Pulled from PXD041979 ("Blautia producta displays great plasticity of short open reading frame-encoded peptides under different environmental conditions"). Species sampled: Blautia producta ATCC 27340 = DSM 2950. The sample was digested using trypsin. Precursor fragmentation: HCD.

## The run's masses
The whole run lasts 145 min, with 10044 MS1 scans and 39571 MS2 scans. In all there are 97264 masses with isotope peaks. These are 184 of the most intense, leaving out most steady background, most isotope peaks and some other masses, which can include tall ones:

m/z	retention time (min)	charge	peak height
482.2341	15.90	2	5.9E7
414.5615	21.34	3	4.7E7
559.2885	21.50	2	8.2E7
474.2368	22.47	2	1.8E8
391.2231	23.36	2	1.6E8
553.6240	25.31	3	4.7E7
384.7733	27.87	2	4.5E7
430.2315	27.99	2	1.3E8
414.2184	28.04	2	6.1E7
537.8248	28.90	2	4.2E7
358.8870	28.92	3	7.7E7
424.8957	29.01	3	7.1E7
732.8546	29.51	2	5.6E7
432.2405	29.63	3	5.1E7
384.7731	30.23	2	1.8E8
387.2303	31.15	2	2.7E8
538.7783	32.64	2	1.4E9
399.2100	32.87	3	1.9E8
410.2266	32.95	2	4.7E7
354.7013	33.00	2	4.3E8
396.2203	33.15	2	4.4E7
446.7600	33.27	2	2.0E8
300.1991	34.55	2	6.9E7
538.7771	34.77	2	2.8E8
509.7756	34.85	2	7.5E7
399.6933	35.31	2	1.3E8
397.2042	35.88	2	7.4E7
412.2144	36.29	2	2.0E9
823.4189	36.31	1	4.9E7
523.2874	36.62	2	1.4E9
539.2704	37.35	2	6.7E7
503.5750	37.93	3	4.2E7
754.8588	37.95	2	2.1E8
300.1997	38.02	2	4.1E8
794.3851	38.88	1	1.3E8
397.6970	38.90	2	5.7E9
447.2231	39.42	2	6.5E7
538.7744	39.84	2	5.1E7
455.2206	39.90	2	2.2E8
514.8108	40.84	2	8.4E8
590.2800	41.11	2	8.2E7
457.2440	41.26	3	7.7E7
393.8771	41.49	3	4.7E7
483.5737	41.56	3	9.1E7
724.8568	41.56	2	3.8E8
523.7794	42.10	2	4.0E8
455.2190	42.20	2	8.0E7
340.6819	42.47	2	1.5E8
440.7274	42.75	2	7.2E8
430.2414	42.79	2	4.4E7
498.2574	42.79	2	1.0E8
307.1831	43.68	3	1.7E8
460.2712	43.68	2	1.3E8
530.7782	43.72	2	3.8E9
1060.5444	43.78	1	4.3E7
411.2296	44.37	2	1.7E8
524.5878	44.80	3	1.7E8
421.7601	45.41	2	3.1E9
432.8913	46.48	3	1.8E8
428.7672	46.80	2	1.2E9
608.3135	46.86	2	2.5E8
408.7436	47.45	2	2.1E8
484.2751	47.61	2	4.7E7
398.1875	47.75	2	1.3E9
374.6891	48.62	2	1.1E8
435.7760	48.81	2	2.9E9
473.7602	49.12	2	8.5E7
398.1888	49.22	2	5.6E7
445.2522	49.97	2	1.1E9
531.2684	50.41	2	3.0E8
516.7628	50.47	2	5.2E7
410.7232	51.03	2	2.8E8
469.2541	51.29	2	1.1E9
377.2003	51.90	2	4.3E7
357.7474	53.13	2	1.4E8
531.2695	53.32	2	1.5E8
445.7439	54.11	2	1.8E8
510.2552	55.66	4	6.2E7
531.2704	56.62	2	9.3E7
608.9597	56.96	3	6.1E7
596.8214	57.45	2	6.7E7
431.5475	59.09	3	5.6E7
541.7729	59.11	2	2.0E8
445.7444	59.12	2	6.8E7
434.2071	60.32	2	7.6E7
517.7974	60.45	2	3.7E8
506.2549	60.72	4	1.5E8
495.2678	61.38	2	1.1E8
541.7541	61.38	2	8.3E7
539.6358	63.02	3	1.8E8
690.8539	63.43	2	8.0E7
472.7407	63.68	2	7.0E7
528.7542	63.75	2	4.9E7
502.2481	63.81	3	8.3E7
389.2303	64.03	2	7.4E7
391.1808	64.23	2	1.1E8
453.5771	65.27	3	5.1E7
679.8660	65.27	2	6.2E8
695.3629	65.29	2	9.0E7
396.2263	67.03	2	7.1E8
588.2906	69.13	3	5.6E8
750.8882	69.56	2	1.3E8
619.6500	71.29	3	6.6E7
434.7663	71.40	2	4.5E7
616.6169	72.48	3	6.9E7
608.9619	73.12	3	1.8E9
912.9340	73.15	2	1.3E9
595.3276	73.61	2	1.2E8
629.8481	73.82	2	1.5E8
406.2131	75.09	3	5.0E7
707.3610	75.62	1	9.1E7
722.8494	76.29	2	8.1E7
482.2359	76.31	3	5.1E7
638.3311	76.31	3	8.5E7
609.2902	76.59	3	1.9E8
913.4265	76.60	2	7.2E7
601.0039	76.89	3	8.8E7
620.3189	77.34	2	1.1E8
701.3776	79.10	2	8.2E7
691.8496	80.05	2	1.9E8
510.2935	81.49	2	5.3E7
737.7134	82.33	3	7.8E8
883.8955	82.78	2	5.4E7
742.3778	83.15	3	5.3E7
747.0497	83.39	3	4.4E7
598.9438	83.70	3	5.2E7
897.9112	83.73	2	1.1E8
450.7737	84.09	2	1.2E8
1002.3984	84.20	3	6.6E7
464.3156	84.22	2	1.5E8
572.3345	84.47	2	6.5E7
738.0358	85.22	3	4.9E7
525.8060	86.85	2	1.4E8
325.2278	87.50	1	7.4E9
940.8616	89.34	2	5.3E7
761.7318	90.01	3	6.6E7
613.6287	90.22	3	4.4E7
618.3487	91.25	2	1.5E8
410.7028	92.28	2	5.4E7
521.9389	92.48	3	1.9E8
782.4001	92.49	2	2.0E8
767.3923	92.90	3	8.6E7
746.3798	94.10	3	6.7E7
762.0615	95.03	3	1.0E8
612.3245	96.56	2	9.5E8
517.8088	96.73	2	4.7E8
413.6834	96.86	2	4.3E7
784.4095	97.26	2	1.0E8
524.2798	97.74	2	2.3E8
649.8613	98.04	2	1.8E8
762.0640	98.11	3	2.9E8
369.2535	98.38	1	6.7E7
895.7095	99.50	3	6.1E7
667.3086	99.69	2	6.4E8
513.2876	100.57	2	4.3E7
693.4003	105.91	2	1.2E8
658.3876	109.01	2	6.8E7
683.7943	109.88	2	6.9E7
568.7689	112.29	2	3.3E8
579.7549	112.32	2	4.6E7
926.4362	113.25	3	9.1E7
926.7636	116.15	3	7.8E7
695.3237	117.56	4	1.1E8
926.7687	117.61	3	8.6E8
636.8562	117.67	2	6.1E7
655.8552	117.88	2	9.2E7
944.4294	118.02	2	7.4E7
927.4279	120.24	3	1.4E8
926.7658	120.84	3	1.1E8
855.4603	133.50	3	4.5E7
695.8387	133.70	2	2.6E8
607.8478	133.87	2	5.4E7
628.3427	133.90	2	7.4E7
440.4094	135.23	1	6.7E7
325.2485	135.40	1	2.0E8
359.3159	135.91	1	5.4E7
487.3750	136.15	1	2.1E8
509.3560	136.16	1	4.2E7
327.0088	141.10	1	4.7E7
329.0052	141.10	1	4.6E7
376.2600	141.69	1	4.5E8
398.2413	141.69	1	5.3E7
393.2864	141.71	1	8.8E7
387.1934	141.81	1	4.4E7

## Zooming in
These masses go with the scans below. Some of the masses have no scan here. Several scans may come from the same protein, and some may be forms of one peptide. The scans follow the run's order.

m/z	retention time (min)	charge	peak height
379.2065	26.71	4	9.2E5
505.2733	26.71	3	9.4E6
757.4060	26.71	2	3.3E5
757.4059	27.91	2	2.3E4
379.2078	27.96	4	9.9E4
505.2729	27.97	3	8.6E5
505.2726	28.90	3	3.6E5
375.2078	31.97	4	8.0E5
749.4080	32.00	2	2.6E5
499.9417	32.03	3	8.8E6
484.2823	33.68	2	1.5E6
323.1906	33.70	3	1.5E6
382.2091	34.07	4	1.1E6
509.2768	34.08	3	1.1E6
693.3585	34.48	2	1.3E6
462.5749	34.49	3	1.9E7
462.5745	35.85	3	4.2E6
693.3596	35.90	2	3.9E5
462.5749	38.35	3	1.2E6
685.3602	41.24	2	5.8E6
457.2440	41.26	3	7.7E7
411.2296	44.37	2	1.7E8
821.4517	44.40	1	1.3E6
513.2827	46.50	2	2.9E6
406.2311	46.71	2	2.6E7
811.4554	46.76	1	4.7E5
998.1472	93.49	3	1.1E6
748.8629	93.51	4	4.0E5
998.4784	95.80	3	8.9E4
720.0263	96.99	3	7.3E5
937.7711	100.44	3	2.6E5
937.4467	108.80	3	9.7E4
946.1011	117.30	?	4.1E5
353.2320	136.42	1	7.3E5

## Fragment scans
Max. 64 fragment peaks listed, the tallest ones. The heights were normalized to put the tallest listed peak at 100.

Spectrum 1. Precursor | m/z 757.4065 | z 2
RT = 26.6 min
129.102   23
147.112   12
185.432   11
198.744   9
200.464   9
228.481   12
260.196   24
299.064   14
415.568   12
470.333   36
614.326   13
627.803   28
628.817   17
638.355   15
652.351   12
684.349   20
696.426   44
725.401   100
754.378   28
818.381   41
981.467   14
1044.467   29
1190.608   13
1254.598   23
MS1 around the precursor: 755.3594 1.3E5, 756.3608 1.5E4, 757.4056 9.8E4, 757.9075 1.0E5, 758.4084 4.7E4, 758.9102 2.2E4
Fragment assignments: y1 +K = 147.112 | y2 +L = 260.196 | y4 +PI = 470.333 | y6 +PE = 696.426 | b7 = 818.381 | b9 +PE = 1044.467 | b11 +PI = 1254.598 | b11 2+ = 627.803 | b12 2+ +L = 684.349 | y1-H2O = 129.102 | b7-CH4SO = 754.378 | b11-CH4SO = 1190.608 | p-CH4SO 2+ = 725.401
Top hit: KAM(ox)AERDPEPILK (highly likely, 90%)
Source protein: Dihydropteroate synthase (GXM18_01145, A0ABX6J5X4)

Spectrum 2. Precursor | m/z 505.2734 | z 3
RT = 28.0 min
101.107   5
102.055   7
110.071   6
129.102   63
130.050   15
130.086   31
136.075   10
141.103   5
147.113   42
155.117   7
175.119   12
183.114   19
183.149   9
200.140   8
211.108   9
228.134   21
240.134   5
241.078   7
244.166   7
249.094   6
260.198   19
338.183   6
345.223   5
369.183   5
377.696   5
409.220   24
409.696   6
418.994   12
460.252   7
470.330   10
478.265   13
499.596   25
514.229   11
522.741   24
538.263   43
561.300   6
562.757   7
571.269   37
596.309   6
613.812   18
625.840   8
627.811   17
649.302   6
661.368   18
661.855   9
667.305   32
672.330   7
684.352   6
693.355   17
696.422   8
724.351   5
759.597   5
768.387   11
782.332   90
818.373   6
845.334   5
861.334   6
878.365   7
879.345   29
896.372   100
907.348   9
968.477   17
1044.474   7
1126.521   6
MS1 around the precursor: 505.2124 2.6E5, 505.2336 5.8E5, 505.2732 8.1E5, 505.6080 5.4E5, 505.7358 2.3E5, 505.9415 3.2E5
Same neutral mass as scan 1, in a different charge state. The peaks in common include that scan's b7, b9, b11 2+, b12 2+, y1, y2, y4 and y6.
Fragment assignments: y1 +K = 147.113 | y2 +L = 260.198 | y4 +PI = 470.330 | y6 +PE = 696.422 | y12 2+ = 693.355 | b2 +KA = 200.140 | b7 = 818.373 | b7 2+ = 409.696 | b9 +PE = 1044.474 | b9 2+ = 522.741 | b10 2+ +P = 571.269 | b11 2+ +I = 627.811 | b12 2+ +L = 684.352 | y1-H2O = 129.102 | y1-NH3 = 130.086 | b2-NH3 = 183.114 | b9-NH3 2+ = 514.229 | b10-NH3 2+ = 562.757 | a1 = 101.107 | p-NH3 3+ = 499.596 | Imm-E = 102.055
Top hit: KAM(ox)AERDPEPILK (almost certain, 99%)
Source protein: Dihydropteroate synthase (GXM18_01145, A0ABX6J5X4)

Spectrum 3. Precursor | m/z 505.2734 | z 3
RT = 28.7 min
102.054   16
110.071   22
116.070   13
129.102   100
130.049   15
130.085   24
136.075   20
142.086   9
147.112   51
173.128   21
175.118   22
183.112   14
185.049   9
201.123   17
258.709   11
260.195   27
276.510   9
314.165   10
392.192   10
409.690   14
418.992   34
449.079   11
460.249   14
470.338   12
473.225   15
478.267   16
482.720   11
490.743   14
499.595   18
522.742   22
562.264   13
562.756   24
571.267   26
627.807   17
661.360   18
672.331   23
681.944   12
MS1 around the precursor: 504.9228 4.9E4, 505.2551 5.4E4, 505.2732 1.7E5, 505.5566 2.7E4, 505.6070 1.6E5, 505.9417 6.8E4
Same precursor as scan 2. The peaks in common include scan 2's b7 2+, b9 2+, b10 2+, b11 2+, y1, y2 and y4.
Fragment assignments: y1 +K = 147.112 | y2 +L = 260.195 | y4 +PI = 470.338 | b7 2+ = 409.690 | b9 2+ +PE = 522.742 | b10 2+ +P = 571.267 | b11 2+ +I = 627.807 | y1-H2O = 129.102 | y1-NH3 = 130.085 | b2-NH3 = 183.112 | b10-H2O 2+ = 562.264 | b10-NH3 2+ = 562.756 | p-NH3 3+ = 499.595 | Imm-E = 102.054
Top hit: KAM(ox)AERDPEPILK (highly likely, 90%)
Source protein: Dihydropteroate synthase (GXM18_01145, A0ABX6J5X4)

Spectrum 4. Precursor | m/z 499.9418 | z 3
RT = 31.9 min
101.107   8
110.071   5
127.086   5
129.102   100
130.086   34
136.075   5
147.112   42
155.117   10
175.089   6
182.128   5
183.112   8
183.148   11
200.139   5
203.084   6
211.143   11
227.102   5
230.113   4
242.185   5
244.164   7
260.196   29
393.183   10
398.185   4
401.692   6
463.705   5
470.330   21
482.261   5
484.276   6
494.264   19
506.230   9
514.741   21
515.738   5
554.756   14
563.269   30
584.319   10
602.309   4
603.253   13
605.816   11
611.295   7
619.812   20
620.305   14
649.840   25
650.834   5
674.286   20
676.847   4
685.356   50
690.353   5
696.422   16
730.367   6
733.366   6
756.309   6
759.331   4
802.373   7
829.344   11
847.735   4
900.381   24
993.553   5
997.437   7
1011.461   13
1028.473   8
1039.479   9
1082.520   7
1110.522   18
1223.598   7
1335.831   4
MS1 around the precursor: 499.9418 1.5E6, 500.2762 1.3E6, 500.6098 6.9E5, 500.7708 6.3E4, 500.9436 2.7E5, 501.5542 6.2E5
Relative to scan 2, the neutral mass is about 15.99 Da lighter. Shared peaks include that scan's b2, y1, y2, y4 and y6. Moved by the same mass, divided by the ion's charge: that scan's b7 to 802.373, b7 2+ to 401.692, b9 to 1028.473, b9 2+ to 514.741, b10 2+ to 563.269.
Fragment assignments: y1 +K = 147.112 | y2 +L = 260.196 | y4 +PI = 470.330 | y6 +PE = 696.422 | y8 2+ +RD = 484.276 | y10 2+ +AE = 584.319 | y11 2+ +M = 649.840 | y12 2+ +A = 685.356 | b2 +KA = 200.139 | b7 = 802.373 | b7 2+ = 401.692 | b9 +PE = 1028.473 | b9 2+ = 514.741 | b10 2+ +P = 563.269 | b11 2+ +I = 619.812 | y1-H2O = 129.102 | y1-NH3 = 130.086 | y2-H2O = 242.185 | y12-NH3 2+ = 676.847 | b2-H2O = 182.128 | b2-NH3 = 183.112 | b7-NH3 2+ = 393.183 | b9-NH3 = 1011.461 | b9-NH3 2+ = 506.230 | b10-NH3 2+ = 554.756 | b11-NH3 2+ = 611.295 | a1 = 101.107 | p-NH3 3+ = 494.264 | int. AM-CO = 175.089 | int. PI-CO = 183.148 | int. AM = 203.084 | int. PI = 211.143 | int. PE = 227.102
Top hit: KAMAERDPEPILK (almost certain, 99%)
Source protein: Dihydropteroate synthase (GXM18_01145, A0ABX6J5X4)

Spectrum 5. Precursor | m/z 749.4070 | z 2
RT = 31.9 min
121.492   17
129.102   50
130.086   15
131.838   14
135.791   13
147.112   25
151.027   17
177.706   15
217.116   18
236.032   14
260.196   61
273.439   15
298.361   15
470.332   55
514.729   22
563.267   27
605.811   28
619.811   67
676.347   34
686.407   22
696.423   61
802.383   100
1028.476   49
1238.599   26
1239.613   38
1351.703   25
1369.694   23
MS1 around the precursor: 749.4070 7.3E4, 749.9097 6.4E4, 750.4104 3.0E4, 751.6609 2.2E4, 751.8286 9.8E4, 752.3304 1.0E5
Same neutral mass as scan 4, in a different charge state and at about the same time. The peaks in common include that scan's b7, b9, b10 2+, b11 2+, y1, y2, y4 and y6.
Fragment assignments: y1 +K = 147.112 | y2 +L = 260.196 | y4 +PI = 470.332 | y6 +PE = 696.423 | y12 = 1369.694 | b7 = 802.383 | b9 +PE = 1028.476 | b10 2+ +P = 563.267 | b11 +I = 1238.599 | b11 2+ = 619.811 | b12 +L = 1351.703 | b12 2+ = 676.347 | y1-H2O = 129.102 | y1-NH3 = 130.086 | b11 isotope = 1239.613
Top hit: KAMAERDPEPILK (almost certain, 99%)
Source protein: Dihydropteroate synthase (GXM18_01145, A0ABX6J5X4)

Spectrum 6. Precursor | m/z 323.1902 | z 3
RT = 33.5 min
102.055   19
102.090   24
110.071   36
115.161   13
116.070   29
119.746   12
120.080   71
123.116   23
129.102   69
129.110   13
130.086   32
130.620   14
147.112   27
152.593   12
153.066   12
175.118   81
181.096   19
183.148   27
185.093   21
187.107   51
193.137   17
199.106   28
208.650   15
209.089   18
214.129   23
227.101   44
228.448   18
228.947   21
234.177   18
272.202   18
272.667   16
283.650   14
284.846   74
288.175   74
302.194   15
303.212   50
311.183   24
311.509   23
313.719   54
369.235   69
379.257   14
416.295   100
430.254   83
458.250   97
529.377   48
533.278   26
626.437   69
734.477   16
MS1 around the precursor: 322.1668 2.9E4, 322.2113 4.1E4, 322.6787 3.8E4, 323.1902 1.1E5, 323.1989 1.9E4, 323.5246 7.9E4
Fragment assignments: y1 +R = 175.118 | y2 +K = 303.212 | y3 +L = 416.295 | y3 2+ = 208.650 | y4 +I = 529.377 | y5 +P = 626.437 | y5 2+ = 313.719 | y7 3+ +PE = 284.846 | y6-H2O 2+ = 369.235 | a2 = 185.093 | Imm-E = 102.055
Top hit: DPEPILKR (almost certain, 99%)
Source protein: Dihydropteroate synthase (GXM18_01145, A0ABX6J5X4)

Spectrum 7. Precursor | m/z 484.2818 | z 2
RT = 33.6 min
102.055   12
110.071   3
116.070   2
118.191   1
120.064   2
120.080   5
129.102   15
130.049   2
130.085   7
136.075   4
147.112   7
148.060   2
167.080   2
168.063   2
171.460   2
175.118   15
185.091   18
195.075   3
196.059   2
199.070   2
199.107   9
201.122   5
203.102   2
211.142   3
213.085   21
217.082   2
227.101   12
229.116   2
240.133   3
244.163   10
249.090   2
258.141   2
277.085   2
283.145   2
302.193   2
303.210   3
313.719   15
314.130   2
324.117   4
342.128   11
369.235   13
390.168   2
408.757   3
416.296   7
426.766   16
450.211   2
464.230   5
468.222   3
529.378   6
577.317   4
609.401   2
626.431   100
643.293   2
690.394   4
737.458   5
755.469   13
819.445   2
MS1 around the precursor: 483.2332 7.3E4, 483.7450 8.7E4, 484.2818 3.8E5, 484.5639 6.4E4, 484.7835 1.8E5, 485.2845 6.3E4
Same neutral mass as scan 6, at another charge and at about the same time. Shared peaks include that scan's y1, y2, y3, y4, y5 and y5 2+.
Fragment assignments: y1 +R = 175.118 | y2 +K = 303.210 | y3 +L = 416.296 | y4 +I = 529.378 | y5 +P = 626.431 | y5 2+ = 313.719 | y6 +E = 755.469 | y7 2+ +P = 426.766 | b2 +DP = 213.085 | b3 +E = 342.128 | y5-NH3 = 609.401 | y6-H2O = 737.458 | y6-H2O 2+ = 369.235 | b2-H2O = 195.075 | b3-H2O = 324.117 | a2 = 185.091 | a3 = 314.130 | int. PE-CO = 199.107 | int. PI = 211.142 | int. PE = 227.101 | Imm-E = 102.055
Top hit: DPEPILKR (almost certain, 99%)
Source protein: Dihydropteroate synthase (GXM18_01145, A0ABX6J5X4)

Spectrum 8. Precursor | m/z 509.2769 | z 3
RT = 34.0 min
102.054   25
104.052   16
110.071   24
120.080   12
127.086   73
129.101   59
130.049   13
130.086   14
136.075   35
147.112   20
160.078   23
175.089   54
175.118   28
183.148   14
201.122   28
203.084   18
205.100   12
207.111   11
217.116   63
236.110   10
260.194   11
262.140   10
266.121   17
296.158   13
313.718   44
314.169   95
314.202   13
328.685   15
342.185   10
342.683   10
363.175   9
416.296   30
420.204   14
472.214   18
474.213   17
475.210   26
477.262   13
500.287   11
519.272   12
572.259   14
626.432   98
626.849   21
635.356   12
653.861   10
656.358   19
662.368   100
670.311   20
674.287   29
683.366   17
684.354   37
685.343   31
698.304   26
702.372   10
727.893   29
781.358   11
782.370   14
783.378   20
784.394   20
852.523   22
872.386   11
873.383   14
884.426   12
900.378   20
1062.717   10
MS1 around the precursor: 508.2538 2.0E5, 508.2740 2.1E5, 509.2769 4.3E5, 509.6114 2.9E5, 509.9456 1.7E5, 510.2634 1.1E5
Relative to scan 7, the neutral mass is about 558.26 Da heavier. Shared peaks include scan 7's y1, y3, y5 and y5 2+. Shifted by that mass: scan 7's b3 to 900.378 (b8 here).
Fragment assignments: y1 +R = 175.118 | y3 +LK = 416.296 | y5 +PI = 626.432 | y5 2+ = 313.718 | y7 +PE = 852.523 | y10 2+ +ERD = 626.849 | y11 2+ +A = 662.368 | y12 2+ +M = 727.893 | b2 +AM = 203.084 | b6 = 674.287 | b8 +PE = 900.378 | a2 = 175.089 | a8 = 872.386 | int. AERD = 472.214 | Imm-E = 102.054 | Imm-M = 104.052
Top hit: AMAERDPEPILKR (almost certain, 99%)
Source protein: Dihydropteroate synthase (GXM18_01145, A0ABX6J5X4)

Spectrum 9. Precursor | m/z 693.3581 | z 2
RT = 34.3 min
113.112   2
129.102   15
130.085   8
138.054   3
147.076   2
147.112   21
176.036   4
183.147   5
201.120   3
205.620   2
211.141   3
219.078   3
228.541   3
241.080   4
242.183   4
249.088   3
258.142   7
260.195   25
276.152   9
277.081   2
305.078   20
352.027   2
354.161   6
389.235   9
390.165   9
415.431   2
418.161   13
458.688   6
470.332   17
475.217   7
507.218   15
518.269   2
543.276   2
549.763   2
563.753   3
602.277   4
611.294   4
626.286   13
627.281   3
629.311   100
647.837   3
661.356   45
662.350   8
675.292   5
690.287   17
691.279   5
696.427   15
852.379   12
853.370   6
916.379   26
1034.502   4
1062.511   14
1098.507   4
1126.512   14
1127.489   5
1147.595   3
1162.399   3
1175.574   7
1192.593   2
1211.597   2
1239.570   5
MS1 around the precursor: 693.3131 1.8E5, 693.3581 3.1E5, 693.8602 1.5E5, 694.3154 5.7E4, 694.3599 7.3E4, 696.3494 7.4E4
Relative to scan 2, the neutral mass is about 128.10 Da lighter. Recurring here: that scan's y1, y2, y4 and y6. Moved by the same mass, divided by the ion's charge: that scan's b7 to 690.287 (b6 here), b9 to 916.379 (b8 here), b9 2+ to 458.688 (b8 2+ here), b10 2+ to 507.218 (b9 2+ here), b11 2+ to 563.753 (b10 2+ here).
Fragment assignments: y1 +K = 147.112 | y2 +L = 260.195 | y4 +PI = 470.332 | y6 +PE = 696.427 | b2 +AM(ox) = 219.078 | b6 = 690.287 | b8 +PE = 916.379 | b8 2+ = 458.688 | b9 2+ +P = 507.218 | b10 +I = 1126.512 | b10 2+ = 563.753 | y1-H2O = 129.102 | y1-NH3 = 130.085 | y2-H2O = 242.183 | b6-CH4SO = 626.286 | b8-CH4SO = 852.379 | b10-CH4SO = 1062.511 | b11-H2O 2+ = 611.294 | p-CH4SO 2+ = 661.356
Top hit: AM(ox)AERDPEPILK (almost certain, 99%)
Source protein: Dihydropteroate synthase (GXM18_01145, A0ABX6J5X4)

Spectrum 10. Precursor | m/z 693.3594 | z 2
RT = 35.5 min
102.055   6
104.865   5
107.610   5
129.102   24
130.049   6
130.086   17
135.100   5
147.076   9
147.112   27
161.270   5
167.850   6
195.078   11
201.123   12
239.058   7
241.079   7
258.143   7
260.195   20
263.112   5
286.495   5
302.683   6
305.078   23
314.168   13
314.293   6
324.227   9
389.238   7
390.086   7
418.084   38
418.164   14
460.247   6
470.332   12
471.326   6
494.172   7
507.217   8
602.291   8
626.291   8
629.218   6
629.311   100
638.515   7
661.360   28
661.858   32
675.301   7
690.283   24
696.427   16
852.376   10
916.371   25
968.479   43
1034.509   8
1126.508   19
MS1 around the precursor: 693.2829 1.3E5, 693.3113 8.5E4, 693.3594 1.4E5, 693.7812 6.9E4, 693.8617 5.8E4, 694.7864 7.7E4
The same precursor as scan 9. Recurring here: that scan's b6, b8, b9 2+, b10, y1, y2, y4 and y6.
Fragment assignments: y1 +K = 147.112 | y2 +L = 260.195 | y4 +PI = 470.332 | y6 +PE = 696.427 | b6 = 690.283 | b8 +PE = 916.371 | b9 2+ +P = 507.217 | b10 +I = 1126.508 | y1-H2O = 129.102 | y1-NH3 = 130.086 | b8-CH4SO = 852.376 | int. PIL = 324.227 | Imm-E = 102.055
Top hit: AM(ox)AERDPEPILK (highly likely, 90%)
Source protein: Dihydropteroate synthase (GXM18_01145, A0ABX6J5X4)

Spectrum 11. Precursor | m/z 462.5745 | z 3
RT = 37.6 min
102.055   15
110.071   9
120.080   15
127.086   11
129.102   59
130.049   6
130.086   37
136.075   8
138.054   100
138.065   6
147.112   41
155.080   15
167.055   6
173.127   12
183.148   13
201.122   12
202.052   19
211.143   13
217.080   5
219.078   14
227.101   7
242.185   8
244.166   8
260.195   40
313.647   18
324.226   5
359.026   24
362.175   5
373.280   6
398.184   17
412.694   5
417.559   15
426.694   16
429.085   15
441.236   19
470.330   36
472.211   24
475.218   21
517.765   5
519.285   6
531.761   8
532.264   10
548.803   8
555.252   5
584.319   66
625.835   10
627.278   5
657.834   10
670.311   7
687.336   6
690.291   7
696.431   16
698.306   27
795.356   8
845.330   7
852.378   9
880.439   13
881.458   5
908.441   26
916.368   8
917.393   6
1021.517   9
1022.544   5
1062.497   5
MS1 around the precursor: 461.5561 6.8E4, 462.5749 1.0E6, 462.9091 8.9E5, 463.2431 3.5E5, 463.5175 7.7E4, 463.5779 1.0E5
The same neutral mass as scan 9, in a different charge state, but 3 min later. Shared peaks include scan 9's b2, b6, b8, y1, y2, y4 and y6.
Fragment assignments: y1 +K = 147.112 | y2 +L = 260.195 | y3 +I = 373.280 | y4 +P = 470.330 | y6 +PE = 696.431 | y9 2+ +ERD = 548.803 | y10 2+ +A = 584.319 | y11 2+ +M(ox) = 657.834 | b2 +AM(ox) = 219.078 | b6 = 690.291 | b8 +PE = 916.368 | y1-H2O = 129.102 | y1-NH3 = 130.086 | y2-H2O = 242.185 | y11-CH4SO 2+ = 625.835 | b2-CH4SO = 155.080 | b8-CH4SO = 852.378 | b10-NH3 2+ = 555.252 | p-CH4SO 3+ = 441.236 | int. PIL = 324.226 | int. AERD = 472.211 | Imm-E = 102.055
Top hit: AM(ox)AERDPEPILK (almost certain, 99%)
Source protein: Dihydropteroate synthase (GXM18_01145, A0ABX6J5X4)

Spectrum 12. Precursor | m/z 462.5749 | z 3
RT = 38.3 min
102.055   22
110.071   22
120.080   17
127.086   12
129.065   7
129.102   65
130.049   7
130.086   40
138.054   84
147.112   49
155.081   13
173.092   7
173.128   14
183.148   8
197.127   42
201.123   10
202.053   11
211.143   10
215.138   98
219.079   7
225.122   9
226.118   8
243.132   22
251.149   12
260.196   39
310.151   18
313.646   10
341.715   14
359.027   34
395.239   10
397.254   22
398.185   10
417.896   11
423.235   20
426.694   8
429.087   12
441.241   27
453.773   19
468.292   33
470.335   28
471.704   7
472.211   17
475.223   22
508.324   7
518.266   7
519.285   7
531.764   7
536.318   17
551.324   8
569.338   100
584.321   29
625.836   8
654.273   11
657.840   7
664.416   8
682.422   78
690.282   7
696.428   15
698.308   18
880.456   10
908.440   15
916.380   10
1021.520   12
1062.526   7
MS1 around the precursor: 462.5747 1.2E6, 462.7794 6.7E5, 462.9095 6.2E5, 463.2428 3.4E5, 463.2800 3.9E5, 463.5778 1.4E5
Same precursor as scan 11. Shared peaks include that scan's b6, b8, y1, y2, y4, y6, y10 2+ and y11 2+.
Fragment assignments: y1 +K = 147.112 | y2 +L = 260.196 | y4 +PI = 470.335 | y6 +PE = 696.428 | y10 2+ = 584.321 | y11 2+ +M(ox) = 657.840 | b2 +AM(ox) = 219.079 | b6 = 690.282 | b8 +PE = 916.380 | y1-H2O = 129.102 | y1-NH3 = 130.086 | y11-CH4SO 2+ = 625.836 | b2-CH4SO = 155.081 | b3-CH4SO = 226.118 | p-CH4SO 3+ = 441.241 | Imm-E = 102.055
Top hit: AM(ox)AERDPEPILK (almost certain, 99%)
Source protein: Dihydropteroate synthase (GXM18_01145, A0ABX6J5X4)

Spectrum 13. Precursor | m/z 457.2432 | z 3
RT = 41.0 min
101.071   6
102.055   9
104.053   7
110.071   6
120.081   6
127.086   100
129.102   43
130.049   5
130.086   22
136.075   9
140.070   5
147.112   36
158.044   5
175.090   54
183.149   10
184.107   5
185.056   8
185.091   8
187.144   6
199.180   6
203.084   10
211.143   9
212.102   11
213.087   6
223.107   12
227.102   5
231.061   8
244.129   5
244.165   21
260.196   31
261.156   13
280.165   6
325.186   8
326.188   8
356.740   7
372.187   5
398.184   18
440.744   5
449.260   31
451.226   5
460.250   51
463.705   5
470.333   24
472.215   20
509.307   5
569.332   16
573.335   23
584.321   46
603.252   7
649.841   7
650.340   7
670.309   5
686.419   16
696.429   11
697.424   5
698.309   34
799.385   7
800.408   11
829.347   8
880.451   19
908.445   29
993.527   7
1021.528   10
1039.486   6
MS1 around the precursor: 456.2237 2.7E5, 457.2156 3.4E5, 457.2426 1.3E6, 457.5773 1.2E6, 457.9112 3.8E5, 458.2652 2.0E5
Against scan 9, this peptide measures about 15.99 Da lighter. Recurring here: scan 9's y1, y2, y4 and y6. Moved by the same mass: that scan's b2 to 203.084.
Fragment assignments: y1 +K = 147.112 | y2 +L = 260.196 | y3 2+ +I = 187.144 | y4 +P = 470.333 | y6 +PE = 696.429 | y10 2+ = 584.321 | y11 2+ +M = 649.841 | b2 +AM = 203.084 | y1-H2O = 129.102 | y1-NH3 = 130.086 | a2 = 175.090 | int. AERD = 472.215 | Imm-E = 102.055 | Imm-M = 104.053 | y11 2+ isotope = 650.340
Top hit: AMAERDPEPILK (almost certain, 99%)
Source protein: Dihydropteroate synthase (GXM18_01145, A0ABX6J5X4)

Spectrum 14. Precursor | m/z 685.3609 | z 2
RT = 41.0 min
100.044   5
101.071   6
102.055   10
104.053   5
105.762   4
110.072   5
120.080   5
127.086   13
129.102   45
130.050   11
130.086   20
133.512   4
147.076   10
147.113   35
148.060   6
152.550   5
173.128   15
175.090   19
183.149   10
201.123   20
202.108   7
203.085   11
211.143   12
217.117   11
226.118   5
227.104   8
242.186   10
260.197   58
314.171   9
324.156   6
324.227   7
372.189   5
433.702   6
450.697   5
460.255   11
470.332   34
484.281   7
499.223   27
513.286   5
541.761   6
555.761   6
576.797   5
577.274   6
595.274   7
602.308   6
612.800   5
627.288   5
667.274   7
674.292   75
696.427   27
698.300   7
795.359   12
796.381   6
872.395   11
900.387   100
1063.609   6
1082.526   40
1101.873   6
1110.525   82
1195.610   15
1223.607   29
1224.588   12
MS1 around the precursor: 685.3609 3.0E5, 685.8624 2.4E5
Same neutral mass as scan 13, in a different charge state and at about the same time. The peaks in common include that scan's b2, y1, y2, y4 and y6.
Fragment assignments: y1 +K = 147.113 | y2 +L = 260.197 | y4 +PI = 470.332 | y6 +PE = 696.427 | y8 2+ +RD = 484.281 | b2 +AM = 203.085 | b6 = 674.292 | b8 +PE = 900.387 | b8 2+ = 450.697 | b9 2+ +P = 499.223 | b10 +I = 1110.525 | b10 2+ = 555.761 | b11 +L = 1223.607 | y1-H2O = 129.102 | y1-NH3 = 130.086 | y2-H2O = 242.186 | a2 = 175.090 | a8 = 872.395 | a10 = 1082.526 | a11 = 1195.610 | int. PI-CO = 183.149 | int. PI = 211.143 | int. PE = 227.104 | int. PEP = 324.156 | int. PIL = 324.227 | Imm-E = 102.055 | Imm-M = 104.053
Top hit: AMAERDPEPILK (almost certain, 99%)
Source protein: Dihydropteroate synthase (GXM18_01145, A0ABX6J5X4)

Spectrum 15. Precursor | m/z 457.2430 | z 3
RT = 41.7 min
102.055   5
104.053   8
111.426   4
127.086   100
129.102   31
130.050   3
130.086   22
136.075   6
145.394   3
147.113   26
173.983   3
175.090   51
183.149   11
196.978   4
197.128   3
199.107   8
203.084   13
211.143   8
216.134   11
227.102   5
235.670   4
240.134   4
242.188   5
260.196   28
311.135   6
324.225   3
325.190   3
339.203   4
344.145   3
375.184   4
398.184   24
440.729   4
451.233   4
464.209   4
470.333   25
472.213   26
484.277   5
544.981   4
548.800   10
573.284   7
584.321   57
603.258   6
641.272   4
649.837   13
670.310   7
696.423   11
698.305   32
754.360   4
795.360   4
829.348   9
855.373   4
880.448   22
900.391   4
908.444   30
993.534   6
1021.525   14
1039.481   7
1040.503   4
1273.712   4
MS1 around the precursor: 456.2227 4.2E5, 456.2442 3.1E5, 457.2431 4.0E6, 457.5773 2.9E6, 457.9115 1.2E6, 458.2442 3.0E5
Same neutral mass as scan 14, at another charge. Shared peaks include that scan's b2, b8, y1, y2, y4, y6 and y8 2+.
Fragment assignments: y1 +K = 147.113 | y2 +L = 260.196 | y4 +PI = 470.333 | y4 2+ = 235.670 | y6 +PE = 696.423 | y8 2+ +RD = 484.277 | y9 2+ +E = 548.800 | y10 2+ +A = 584.321 | y11 2+ +M = 649.837 | b2 +AM = 203.084 | b8 = 900.391 | y1-H2O = 129.102 | y1-NH3 = 130.086 | y2-H2O = 242.188 | a2 = 175.090 | p-H2O 3+ = 451.233 | int. PIL = 324.225 | int. AERD = 472.213 | Imm-E = 102.055 | Imm-M = 104.053
Top hit: AMAERDPEPILK (almost certain, 99%)
Source protein: Dihydropteroate synthase (GXM18_01145, A0ABX6J5X4)

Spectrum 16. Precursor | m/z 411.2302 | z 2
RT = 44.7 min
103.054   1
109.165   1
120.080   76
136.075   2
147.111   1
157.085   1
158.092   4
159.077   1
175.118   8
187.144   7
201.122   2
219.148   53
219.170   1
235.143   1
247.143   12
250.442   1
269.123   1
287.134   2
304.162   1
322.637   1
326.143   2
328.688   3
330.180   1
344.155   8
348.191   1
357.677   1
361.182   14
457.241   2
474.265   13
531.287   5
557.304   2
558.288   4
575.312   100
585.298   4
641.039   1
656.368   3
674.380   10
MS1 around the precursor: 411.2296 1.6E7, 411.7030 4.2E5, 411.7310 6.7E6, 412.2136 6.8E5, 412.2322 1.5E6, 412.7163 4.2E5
Fragment assignments: y1 +R = 175.118 | y2 +E = 304.162 | y3 +G = 361.182 | y4 +I = 474.265 | y5 +T = 575.312 | y6 +V = 674.380 | b2 +FV = 247.143 | b3 +T = 348.191 | y1-NH3 = 158.092 | y2-NH3 = 287.134 | y3-NH3 = 344.155 | y4-NH3 = 457.241 | y5-H2O = 557.304 | y5-NH3 = 558.288 | y6-H2O = 656.368 | y6-H2O 2+ = 328.688 | b3-H2O = 330.180 | a2 = 219.148 | int. VT = 201.122 | Imm-F = 120.080
Top hit: FVTIGER (almost certain, 99%)
Source protein: Dihydropteroate synthase (GXM18_01145, A0ABX6J5X4)

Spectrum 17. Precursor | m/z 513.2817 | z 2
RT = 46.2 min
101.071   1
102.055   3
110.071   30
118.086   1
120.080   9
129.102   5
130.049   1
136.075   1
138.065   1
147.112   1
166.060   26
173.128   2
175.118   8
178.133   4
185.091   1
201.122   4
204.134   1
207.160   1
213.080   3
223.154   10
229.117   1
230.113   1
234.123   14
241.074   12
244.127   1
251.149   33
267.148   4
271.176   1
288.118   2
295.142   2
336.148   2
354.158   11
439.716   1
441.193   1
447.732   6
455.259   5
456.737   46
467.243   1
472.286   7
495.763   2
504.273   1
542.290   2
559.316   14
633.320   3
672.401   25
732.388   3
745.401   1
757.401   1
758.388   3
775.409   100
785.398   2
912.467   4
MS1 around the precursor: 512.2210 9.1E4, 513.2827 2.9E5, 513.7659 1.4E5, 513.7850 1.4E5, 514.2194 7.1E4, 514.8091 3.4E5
Fragment assignments: y1 +R = 175.118 | y4 +PSI = 472.286 | y5 +S = 559.316 | y6 +I = 672.401 | y7 +C = 775.409 | y8 +H = 912.467 | y8 2+ = 456.737 | b2 +IH = 251.149 | b3 +C = 354.158 | b4 +I = 467.243 | b4 2+ = 234.123 | y2-NH3 = 271.176 | y4-NH3 = 455.259 | y5-NH3 = 542.290 | y7-H2O = 757.401 | y7-NH3 = 758.388 | y8-H2O 2+ = 447.732 | b3-H2O = 336.148 | b6-H2O = 633.320 | a2 = 223.154 | p-H2O 2+ = 504.273 | int. IS-CO = 173.128 | int. SP = 185.091 | int. IS = 201.122 | int. HC-CO = 213.080 | int. HC = 241.074 | Imm-H = 110.071
Top hit: IHCISPSIR (highly likely, 90%)
Source protein: Dihydropteroate synthase (GXM18_01145, A0ABX6J5X4)

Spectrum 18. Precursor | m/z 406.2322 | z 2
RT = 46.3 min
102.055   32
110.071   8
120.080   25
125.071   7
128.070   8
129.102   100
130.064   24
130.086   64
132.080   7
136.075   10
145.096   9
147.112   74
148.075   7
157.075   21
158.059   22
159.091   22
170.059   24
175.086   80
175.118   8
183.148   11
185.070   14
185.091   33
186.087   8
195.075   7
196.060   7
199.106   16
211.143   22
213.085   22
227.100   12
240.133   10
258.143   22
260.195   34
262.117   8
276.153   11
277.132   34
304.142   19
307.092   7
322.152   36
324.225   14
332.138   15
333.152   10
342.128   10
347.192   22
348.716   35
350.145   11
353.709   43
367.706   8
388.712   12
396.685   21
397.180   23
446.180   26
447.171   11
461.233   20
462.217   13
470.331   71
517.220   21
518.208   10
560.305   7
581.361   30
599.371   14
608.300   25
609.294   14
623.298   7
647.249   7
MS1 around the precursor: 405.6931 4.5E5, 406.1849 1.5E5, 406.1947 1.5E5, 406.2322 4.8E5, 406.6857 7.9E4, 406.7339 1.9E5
Compared with scan 6, this peptide measures about 156.10 Da lighter. Shifted by that mass: that scan's y2 to 147.112 (y1 here), y3 to 260.195 (y2 here), y5 to 470.331 (y4 here).
Fragment assignments: y1 +K = 147.112 | y2 +L = 260.195 | y4 +PI = 470.331 | y5 +E = 599.371 | y6 2+ +P = 348.716 | b2 +DP = 213.085 | b3 +E = 342.128 | y1-H2O = 129.102 | y1-NH3 = 130.086 | y5-H2O = 581.361 | b2-H2O = 195.075 | a2 = 185.091 | int. PIL = 324.225 | Imm-E = 102.055
Top hit: DPEPILK (almost certain, 99%)
Source protein: Dihydropteroate synthase (GXM18_01145, A0ABX6J5X4)

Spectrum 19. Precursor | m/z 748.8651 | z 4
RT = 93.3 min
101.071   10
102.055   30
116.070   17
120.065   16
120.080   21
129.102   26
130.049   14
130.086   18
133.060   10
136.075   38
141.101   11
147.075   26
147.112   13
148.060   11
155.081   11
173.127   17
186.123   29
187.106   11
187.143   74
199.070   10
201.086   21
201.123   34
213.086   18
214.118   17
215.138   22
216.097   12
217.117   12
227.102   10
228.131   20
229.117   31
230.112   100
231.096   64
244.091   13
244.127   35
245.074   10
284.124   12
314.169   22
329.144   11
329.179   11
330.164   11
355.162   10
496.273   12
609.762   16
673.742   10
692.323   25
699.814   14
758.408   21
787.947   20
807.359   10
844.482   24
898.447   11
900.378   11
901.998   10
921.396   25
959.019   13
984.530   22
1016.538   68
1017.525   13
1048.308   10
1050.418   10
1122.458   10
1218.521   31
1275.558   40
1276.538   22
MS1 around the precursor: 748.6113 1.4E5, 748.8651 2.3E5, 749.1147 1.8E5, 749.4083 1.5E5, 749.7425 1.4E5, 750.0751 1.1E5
Fragment assignments: y1 +K = 147.112 | y6 = 692.323 | y7 +D = 807.359 | y8 +N = 921.396 | y9 +E = 1050.418 | y11 +PA = 1218.521 | y11 2+ = 609.762 | y12 +G = 1275.558 | b3 +AKE = 329.179 | b9 = 898.447 | y1-H2O = 129.102 | y1-NH3 = 130.086 | Imm-Q = 101.071 | Imm-E = 102.055 | Imm-Y = 136.075
Top hit: AKEQLEAGATYLDVNIGPAENDGEDLMK isolated at M+1 (highly likely, 90%)
Source protein: Dihydropteroate synthase (GXM18_01145, A0ABX6J5X4)

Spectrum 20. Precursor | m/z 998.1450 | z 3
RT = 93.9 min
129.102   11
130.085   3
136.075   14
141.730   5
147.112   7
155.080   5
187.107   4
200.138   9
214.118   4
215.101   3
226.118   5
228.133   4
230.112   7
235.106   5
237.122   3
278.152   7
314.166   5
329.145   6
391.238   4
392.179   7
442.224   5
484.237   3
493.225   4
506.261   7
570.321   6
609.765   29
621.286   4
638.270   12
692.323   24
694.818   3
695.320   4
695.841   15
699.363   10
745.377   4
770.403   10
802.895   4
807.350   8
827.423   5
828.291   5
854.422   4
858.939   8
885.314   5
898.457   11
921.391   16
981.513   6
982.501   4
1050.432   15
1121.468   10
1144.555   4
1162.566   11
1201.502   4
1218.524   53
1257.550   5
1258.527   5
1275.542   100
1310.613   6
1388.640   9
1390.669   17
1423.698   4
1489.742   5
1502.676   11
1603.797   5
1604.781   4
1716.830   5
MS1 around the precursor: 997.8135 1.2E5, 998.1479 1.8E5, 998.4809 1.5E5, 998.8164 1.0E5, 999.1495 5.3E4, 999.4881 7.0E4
Fragment assignments: y1 +K = 147.112 | y2 +M = 278.152 | y3 +L = 391.238 | y4 +D = 506.261 | y6 +GE = 692.323 | y7 +D = 807.350 | y8 +N = 921.391 | y9 +E = 1050.432 | y10 +A = 1121.468 | y11 +P = 1218.524 | y11 2+ = 609.765 | y12 +G = 1275.542 | y12 2+ = 638.270 | y13 2+ +I = 694.818 | y14 +N = 1502.676 | b2 +AK = 200.138 | b5 +EQL = 570.321 | b6 +E = 699.363 | b7 +A = 770.403 | b8 +G = 827.423 | b9 +A = 898.457 | b11 +TY = 1162.566 | b13 +LD = 1390.669 | b13 2+ = 695.841 | b14 +V = 1489.742 | b14 2+ = 745.377 | b15 +N = 1603.797 | b16 2+ +I = 858.939 | y1-H2O = 129.102 | y1-NH3 = 130.085 | y11-NH3 = 1201.502 | y12-NH3 = 1258.527 | b11-H2O = 1144.555 | int. GP = 155.080 | int. DV-CO = 187.107 | int. VN = 214.118 | int. DV = 215.101 | int. GPA = 226.118 | int. NI = 228.133 | int. GAT = 230.112 | int. LEA = 314.166 | int. DVN = 329.145 | int. YLD = 392.179 | int. QLEA = 442.224 | int. TYLD = 493.225 | Imm-Y = 136.075 | y13 2+ isotope = 695.320
Top hit: AKEQLEAGATYLDVNIGPAENDGEDLMK isolated at M+1 (almost certain, 99%)
Source protein: Dihydropteroate synthase (GXM18_01145, A0ABX6J5X4)

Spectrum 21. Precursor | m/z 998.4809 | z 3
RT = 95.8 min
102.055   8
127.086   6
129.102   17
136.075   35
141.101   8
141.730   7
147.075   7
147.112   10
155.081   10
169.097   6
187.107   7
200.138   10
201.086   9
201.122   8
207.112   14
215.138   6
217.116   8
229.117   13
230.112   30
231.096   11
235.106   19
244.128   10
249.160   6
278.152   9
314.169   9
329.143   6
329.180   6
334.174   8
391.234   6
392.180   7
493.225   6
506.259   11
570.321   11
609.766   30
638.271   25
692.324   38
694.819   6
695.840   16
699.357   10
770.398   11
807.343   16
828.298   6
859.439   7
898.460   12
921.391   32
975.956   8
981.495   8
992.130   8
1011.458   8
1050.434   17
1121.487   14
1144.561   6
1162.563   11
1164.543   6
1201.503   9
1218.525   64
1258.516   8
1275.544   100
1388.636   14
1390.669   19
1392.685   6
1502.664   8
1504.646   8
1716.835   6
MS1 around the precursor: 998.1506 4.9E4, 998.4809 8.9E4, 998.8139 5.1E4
Fragment assignments: y1 +K = 147.112 | y2 +M = 278.152 | y3 +L = 391.234 | y4 +D = 506.259 | y6 +GE = 692.324 | y7 +D = 807.343 | y8 +N = 921.391 | y9 +E = 1050.434 | y11 +PA = 1218.525 | y11 2+ = 609.766 | y12 +G = 1275.544 | y12 2+ = 638.271 | y13 +I = 1388.636 | y13 2+ = 694.819 | y14 +N = 1502.664 | b2 +AK = 200.138 | b3 +E = 329.180 | b5 +QL = 570.321 | b6 +E = 699.357 | b7 +A = 770.398 | b9 +GA = 898.460 | b11 +TY = 1162.563 | b13 +LD = 1390.669 | b13 2+ = 695.840 | y1-H2O = 129.102 | y11-NH3 = 1201.503 | y12-NH3 = 1258.516 | b10-H2O = 981.495 | b11-H2O = 1144.561 | p-NH3 3+ = 992.130 | int. GP-CO = 127.086 | int. PA-CO = 141.101 | int. GP = 155.081 | int. PA = 169.097 | int. EA = 201.086 | int. LD-CO = 201.122 | int. LD = 229.117 | int. GAT = 230.112 | int. LEA = 314.169 | int. DVN = 329.143 | int. YLD = 392.180 | int. TYLD = 493.225 | Imm-E = 102.055 | Imm-Y = 136.075
Top hit: AKEQLEAGATYLDVNIGPAENDGEDLMK isolated at M+2 (almost certain, 98%)
Source protein: Dihydropteroate synthase (GXM18_01145, A0ABX6J5X4)

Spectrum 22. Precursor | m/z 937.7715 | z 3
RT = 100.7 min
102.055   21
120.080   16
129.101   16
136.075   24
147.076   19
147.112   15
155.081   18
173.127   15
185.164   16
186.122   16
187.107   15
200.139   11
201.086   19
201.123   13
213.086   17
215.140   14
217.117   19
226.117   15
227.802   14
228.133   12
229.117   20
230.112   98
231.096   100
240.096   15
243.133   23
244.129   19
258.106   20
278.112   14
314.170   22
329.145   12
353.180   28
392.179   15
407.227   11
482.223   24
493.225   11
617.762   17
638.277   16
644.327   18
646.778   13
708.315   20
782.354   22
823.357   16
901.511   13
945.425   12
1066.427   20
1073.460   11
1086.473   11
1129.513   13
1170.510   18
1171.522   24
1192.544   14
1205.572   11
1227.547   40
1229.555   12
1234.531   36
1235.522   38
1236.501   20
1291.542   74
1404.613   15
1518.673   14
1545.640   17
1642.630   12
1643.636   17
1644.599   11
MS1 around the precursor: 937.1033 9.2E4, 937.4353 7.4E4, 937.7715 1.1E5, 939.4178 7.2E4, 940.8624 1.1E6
Fragment assignments: y1 +K = 147.112 | y3 +LM(ox) = 407.227 | y6 +GED = 708.315 | y7 +D = 823.357 | y9 +EN = 1066.427 | y11 +PA = 1234.531 | y11 2+ = 617.762 | y12 +G = 1291.542 | y13 +I = 1404.613 | y14 +N = 1518.673 | b2 +EQ = 258.106 | y1-H2O = 129.101 | y10-CH4SO = 1073.460 | y12-CH4SO = 1227.547 | b2-H2O = 240.096 | b3-H2O = 353.180 | b4-H2O = 482.223 | b8-H2O = 782.354 | b9-H2O = 945.425 | a1 = 102.055 | a2 = 230.112 | int. GPA = 226.117 | int. LEA = 314.170 | int. DVN = 329.145 | int. YLD = 392.179 | int. TYLD = 493.225 | Imm-Y = 136.075
Top hit: EQLEAGATYLDVNIGPAENDGEDLM(ox)K isolated at M+3 (highly likely, 90%)
Source protein: Dihydropteroate synthase (GXM18_01145, A0ABX6J5X4)

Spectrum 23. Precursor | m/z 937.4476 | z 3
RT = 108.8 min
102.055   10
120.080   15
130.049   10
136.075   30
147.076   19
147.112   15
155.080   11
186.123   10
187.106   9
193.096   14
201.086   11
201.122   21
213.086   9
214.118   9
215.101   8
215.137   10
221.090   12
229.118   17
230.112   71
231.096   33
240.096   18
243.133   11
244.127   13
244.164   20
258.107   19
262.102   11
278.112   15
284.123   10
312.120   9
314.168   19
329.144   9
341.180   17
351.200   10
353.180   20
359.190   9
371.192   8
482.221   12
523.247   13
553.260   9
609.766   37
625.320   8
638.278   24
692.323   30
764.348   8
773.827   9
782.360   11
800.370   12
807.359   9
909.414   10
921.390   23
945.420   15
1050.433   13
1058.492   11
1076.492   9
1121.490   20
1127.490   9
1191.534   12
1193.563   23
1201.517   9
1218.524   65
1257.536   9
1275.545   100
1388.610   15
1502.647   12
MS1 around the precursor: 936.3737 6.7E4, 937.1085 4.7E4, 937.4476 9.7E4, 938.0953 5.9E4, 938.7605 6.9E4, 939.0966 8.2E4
Fragment assignments: y1 +K = 147.112 | y6 = 692.323 | y7 +D = 807.359 | y8 +N = 921.390 | y9 +E = 1050.433 | y10 +A = 1121.490 | b2 +EQ = 258.107 | b3 +L = 371.192 | b8 = 800.370 | b11 +YLD = 1191.534 | b2-H2O = 240.096 | b3-H2O = 353.180 | b4-H2O = 482.221 | b5-H2O = 553.260 | b8-H2O = 782.360 | b9-H2O = 945.420 | b10-H2O = 1058.492 | a1 = 102.055 | a2 = 230.112 | int. LEA = 314.168 | int. DVN = 329.144 | Imm-Y = 136.075
Top hit: EQLEAGATYLDVNIGP(ox)AENDGEDLMK isolated at M+2 (highly likely, 85%)
Source protein: Dihydropteroate synthase (GXM18_01145, A0ABX6J5X4)

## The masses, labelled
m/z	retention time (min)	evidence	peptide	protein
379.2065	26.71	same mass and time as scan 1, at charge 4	KAM(ox)AERDPEPILK	Dihydropteroate synthase (A0ABX6J5X4)
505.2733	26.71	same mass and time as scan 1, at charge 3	KAM(ox)AERDPEPILK	Dihydropteroate synthase (A0ABX6J5X4)
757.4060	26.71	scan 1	KAM(ox)AERDPEPILK	Dihydropteroate synthase (A0ABX6J5X4)
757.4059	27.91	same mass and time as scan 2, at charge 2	KAM(ox)AERDPEPILK	Dihydropteroate synthase (A0ABX6J5X4)
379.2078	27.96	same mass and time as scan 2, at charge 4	KAM(ox)AERDPEPILK	Dihydropteroate synthase (A0ABX6J5X4)
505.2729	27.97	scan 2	KAM(ox)AERDPEPILK	Dihydropteroate synthase (A0ABX6J5X4)
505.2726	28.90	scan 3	KAM(ox)AERDPEPILK	Dihydropteroate synthase (A0ABX6J5X4)
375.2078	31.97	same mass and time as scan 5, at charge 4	KAMAERDPEPILK	Dihydropteroate synthase (A0ABX6J5X4)
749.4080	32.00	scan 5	KAMAERDPEPILK	Dihydropteroate synthase (A0ABX6J5X4)
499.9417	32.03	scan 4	KAMAERDPEPILK	Dihydropteroate synthase (A0ABX6J5X4)
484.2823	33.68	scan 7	DPEPILKR	Dihydropteroate synthase (A0ABX6J5X4)
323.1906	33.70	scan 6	DPEPILKR	Dihydropteroate synthase (A0ABX6J5X4)
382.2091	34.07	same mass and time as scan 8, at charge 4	AMAERDPEPILKR	Dihydropteroate synthase (A0ABX6J5X4)
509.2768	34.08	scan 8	AMAERDPEPILKR	Dihydropteroate synthase (A0ABX6J5X4)
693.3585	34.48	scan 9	AM(ox)AERDPEPILK	Dihydropteroate synthase (A0ABX6J5X4)
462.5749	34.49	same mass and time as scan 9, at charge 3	AM(ox)AERDPEPILK	Dihydropteroate synthase (A0ABX6J5X4)
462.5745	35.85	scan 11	AM(ox)AERDPEPILK	Dihydropteroate synthase (A0ABX6J5X4)
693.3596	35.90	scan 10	AM(ox)AERDPEPILK	Dihydropteroate synthase (A0ABX6J5X4)
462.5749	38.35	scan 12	AM(ox)AERDPEPILK	Dihydropteroate synthase (A0ABX6J5X4)
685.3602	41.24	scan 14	AMAERDPEPILK	Dihydropteroate synthase (A0ABX6J5X4)
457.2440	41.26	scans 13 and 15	AMAERDPEPILK	Dihydropteroate synthase (A0ABX6J5X4)
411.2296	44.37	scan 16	FVTIGER	Dihydropteroate synthase (A0ABX6J5X4)
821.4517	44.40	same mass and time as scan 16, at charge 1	FVTIGER	Dihydropteroate synthase (A0ABX6J5X4)
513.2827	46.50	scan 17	IHCISPSIR	Dihydropteroate synthase (A0ABX6J5X4)
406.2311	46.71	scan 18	DPEPILK	Dihydropteroate synthase (A0ABX6J5X4)
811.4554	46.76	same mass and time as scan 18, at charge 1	DPEPILK	Dihydropteroate synthase (A0ABX6J5X4)
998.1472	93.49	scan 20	AKEQLEAGATYLDVNIGPAENDGEDLMK isolated at M+1	Dihydropteroate synthase (A0ABX6J5X4)
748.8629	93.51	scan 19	AKEQLEAGATYLDVNIGPAENDGEDLMK isolated at M+1	Dihydropteroate synthase (A0ABX6J5X4)
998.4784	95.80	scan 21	AKEQLEAGATYLDVNIGPAENDGEDLMK isolated at M+2	Dihydropteroate synthase (A0ABX6J5X4)
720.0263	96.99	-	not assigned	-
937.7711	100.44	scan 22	EQLEAGATYLDVNIGPAENDGEDLM(ox)K isolated at M+3	Dihydropteroate synthase (A0ABX6J5X4)
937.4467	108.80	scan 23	EQLEAGATYLDVNIGP(ox)AENDGEDLMK isolated at M+2	Dihydropteroate synthase (A0ABX6J5X4)
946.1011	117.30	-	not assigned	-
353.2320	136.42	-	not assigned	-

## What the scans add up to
- Scans 1, 2, 3, 4, 5, 6, 7, 8, 9, 10, 11, 12, 13, 14, 15, 16, 17, 18, 19, 20, 21, 22 and 23: 9 peptides of Dihydropteroate synthase (GXM18_01145, A0ABX6J5X4). These scans cover residues 4-61 of its 261 residues.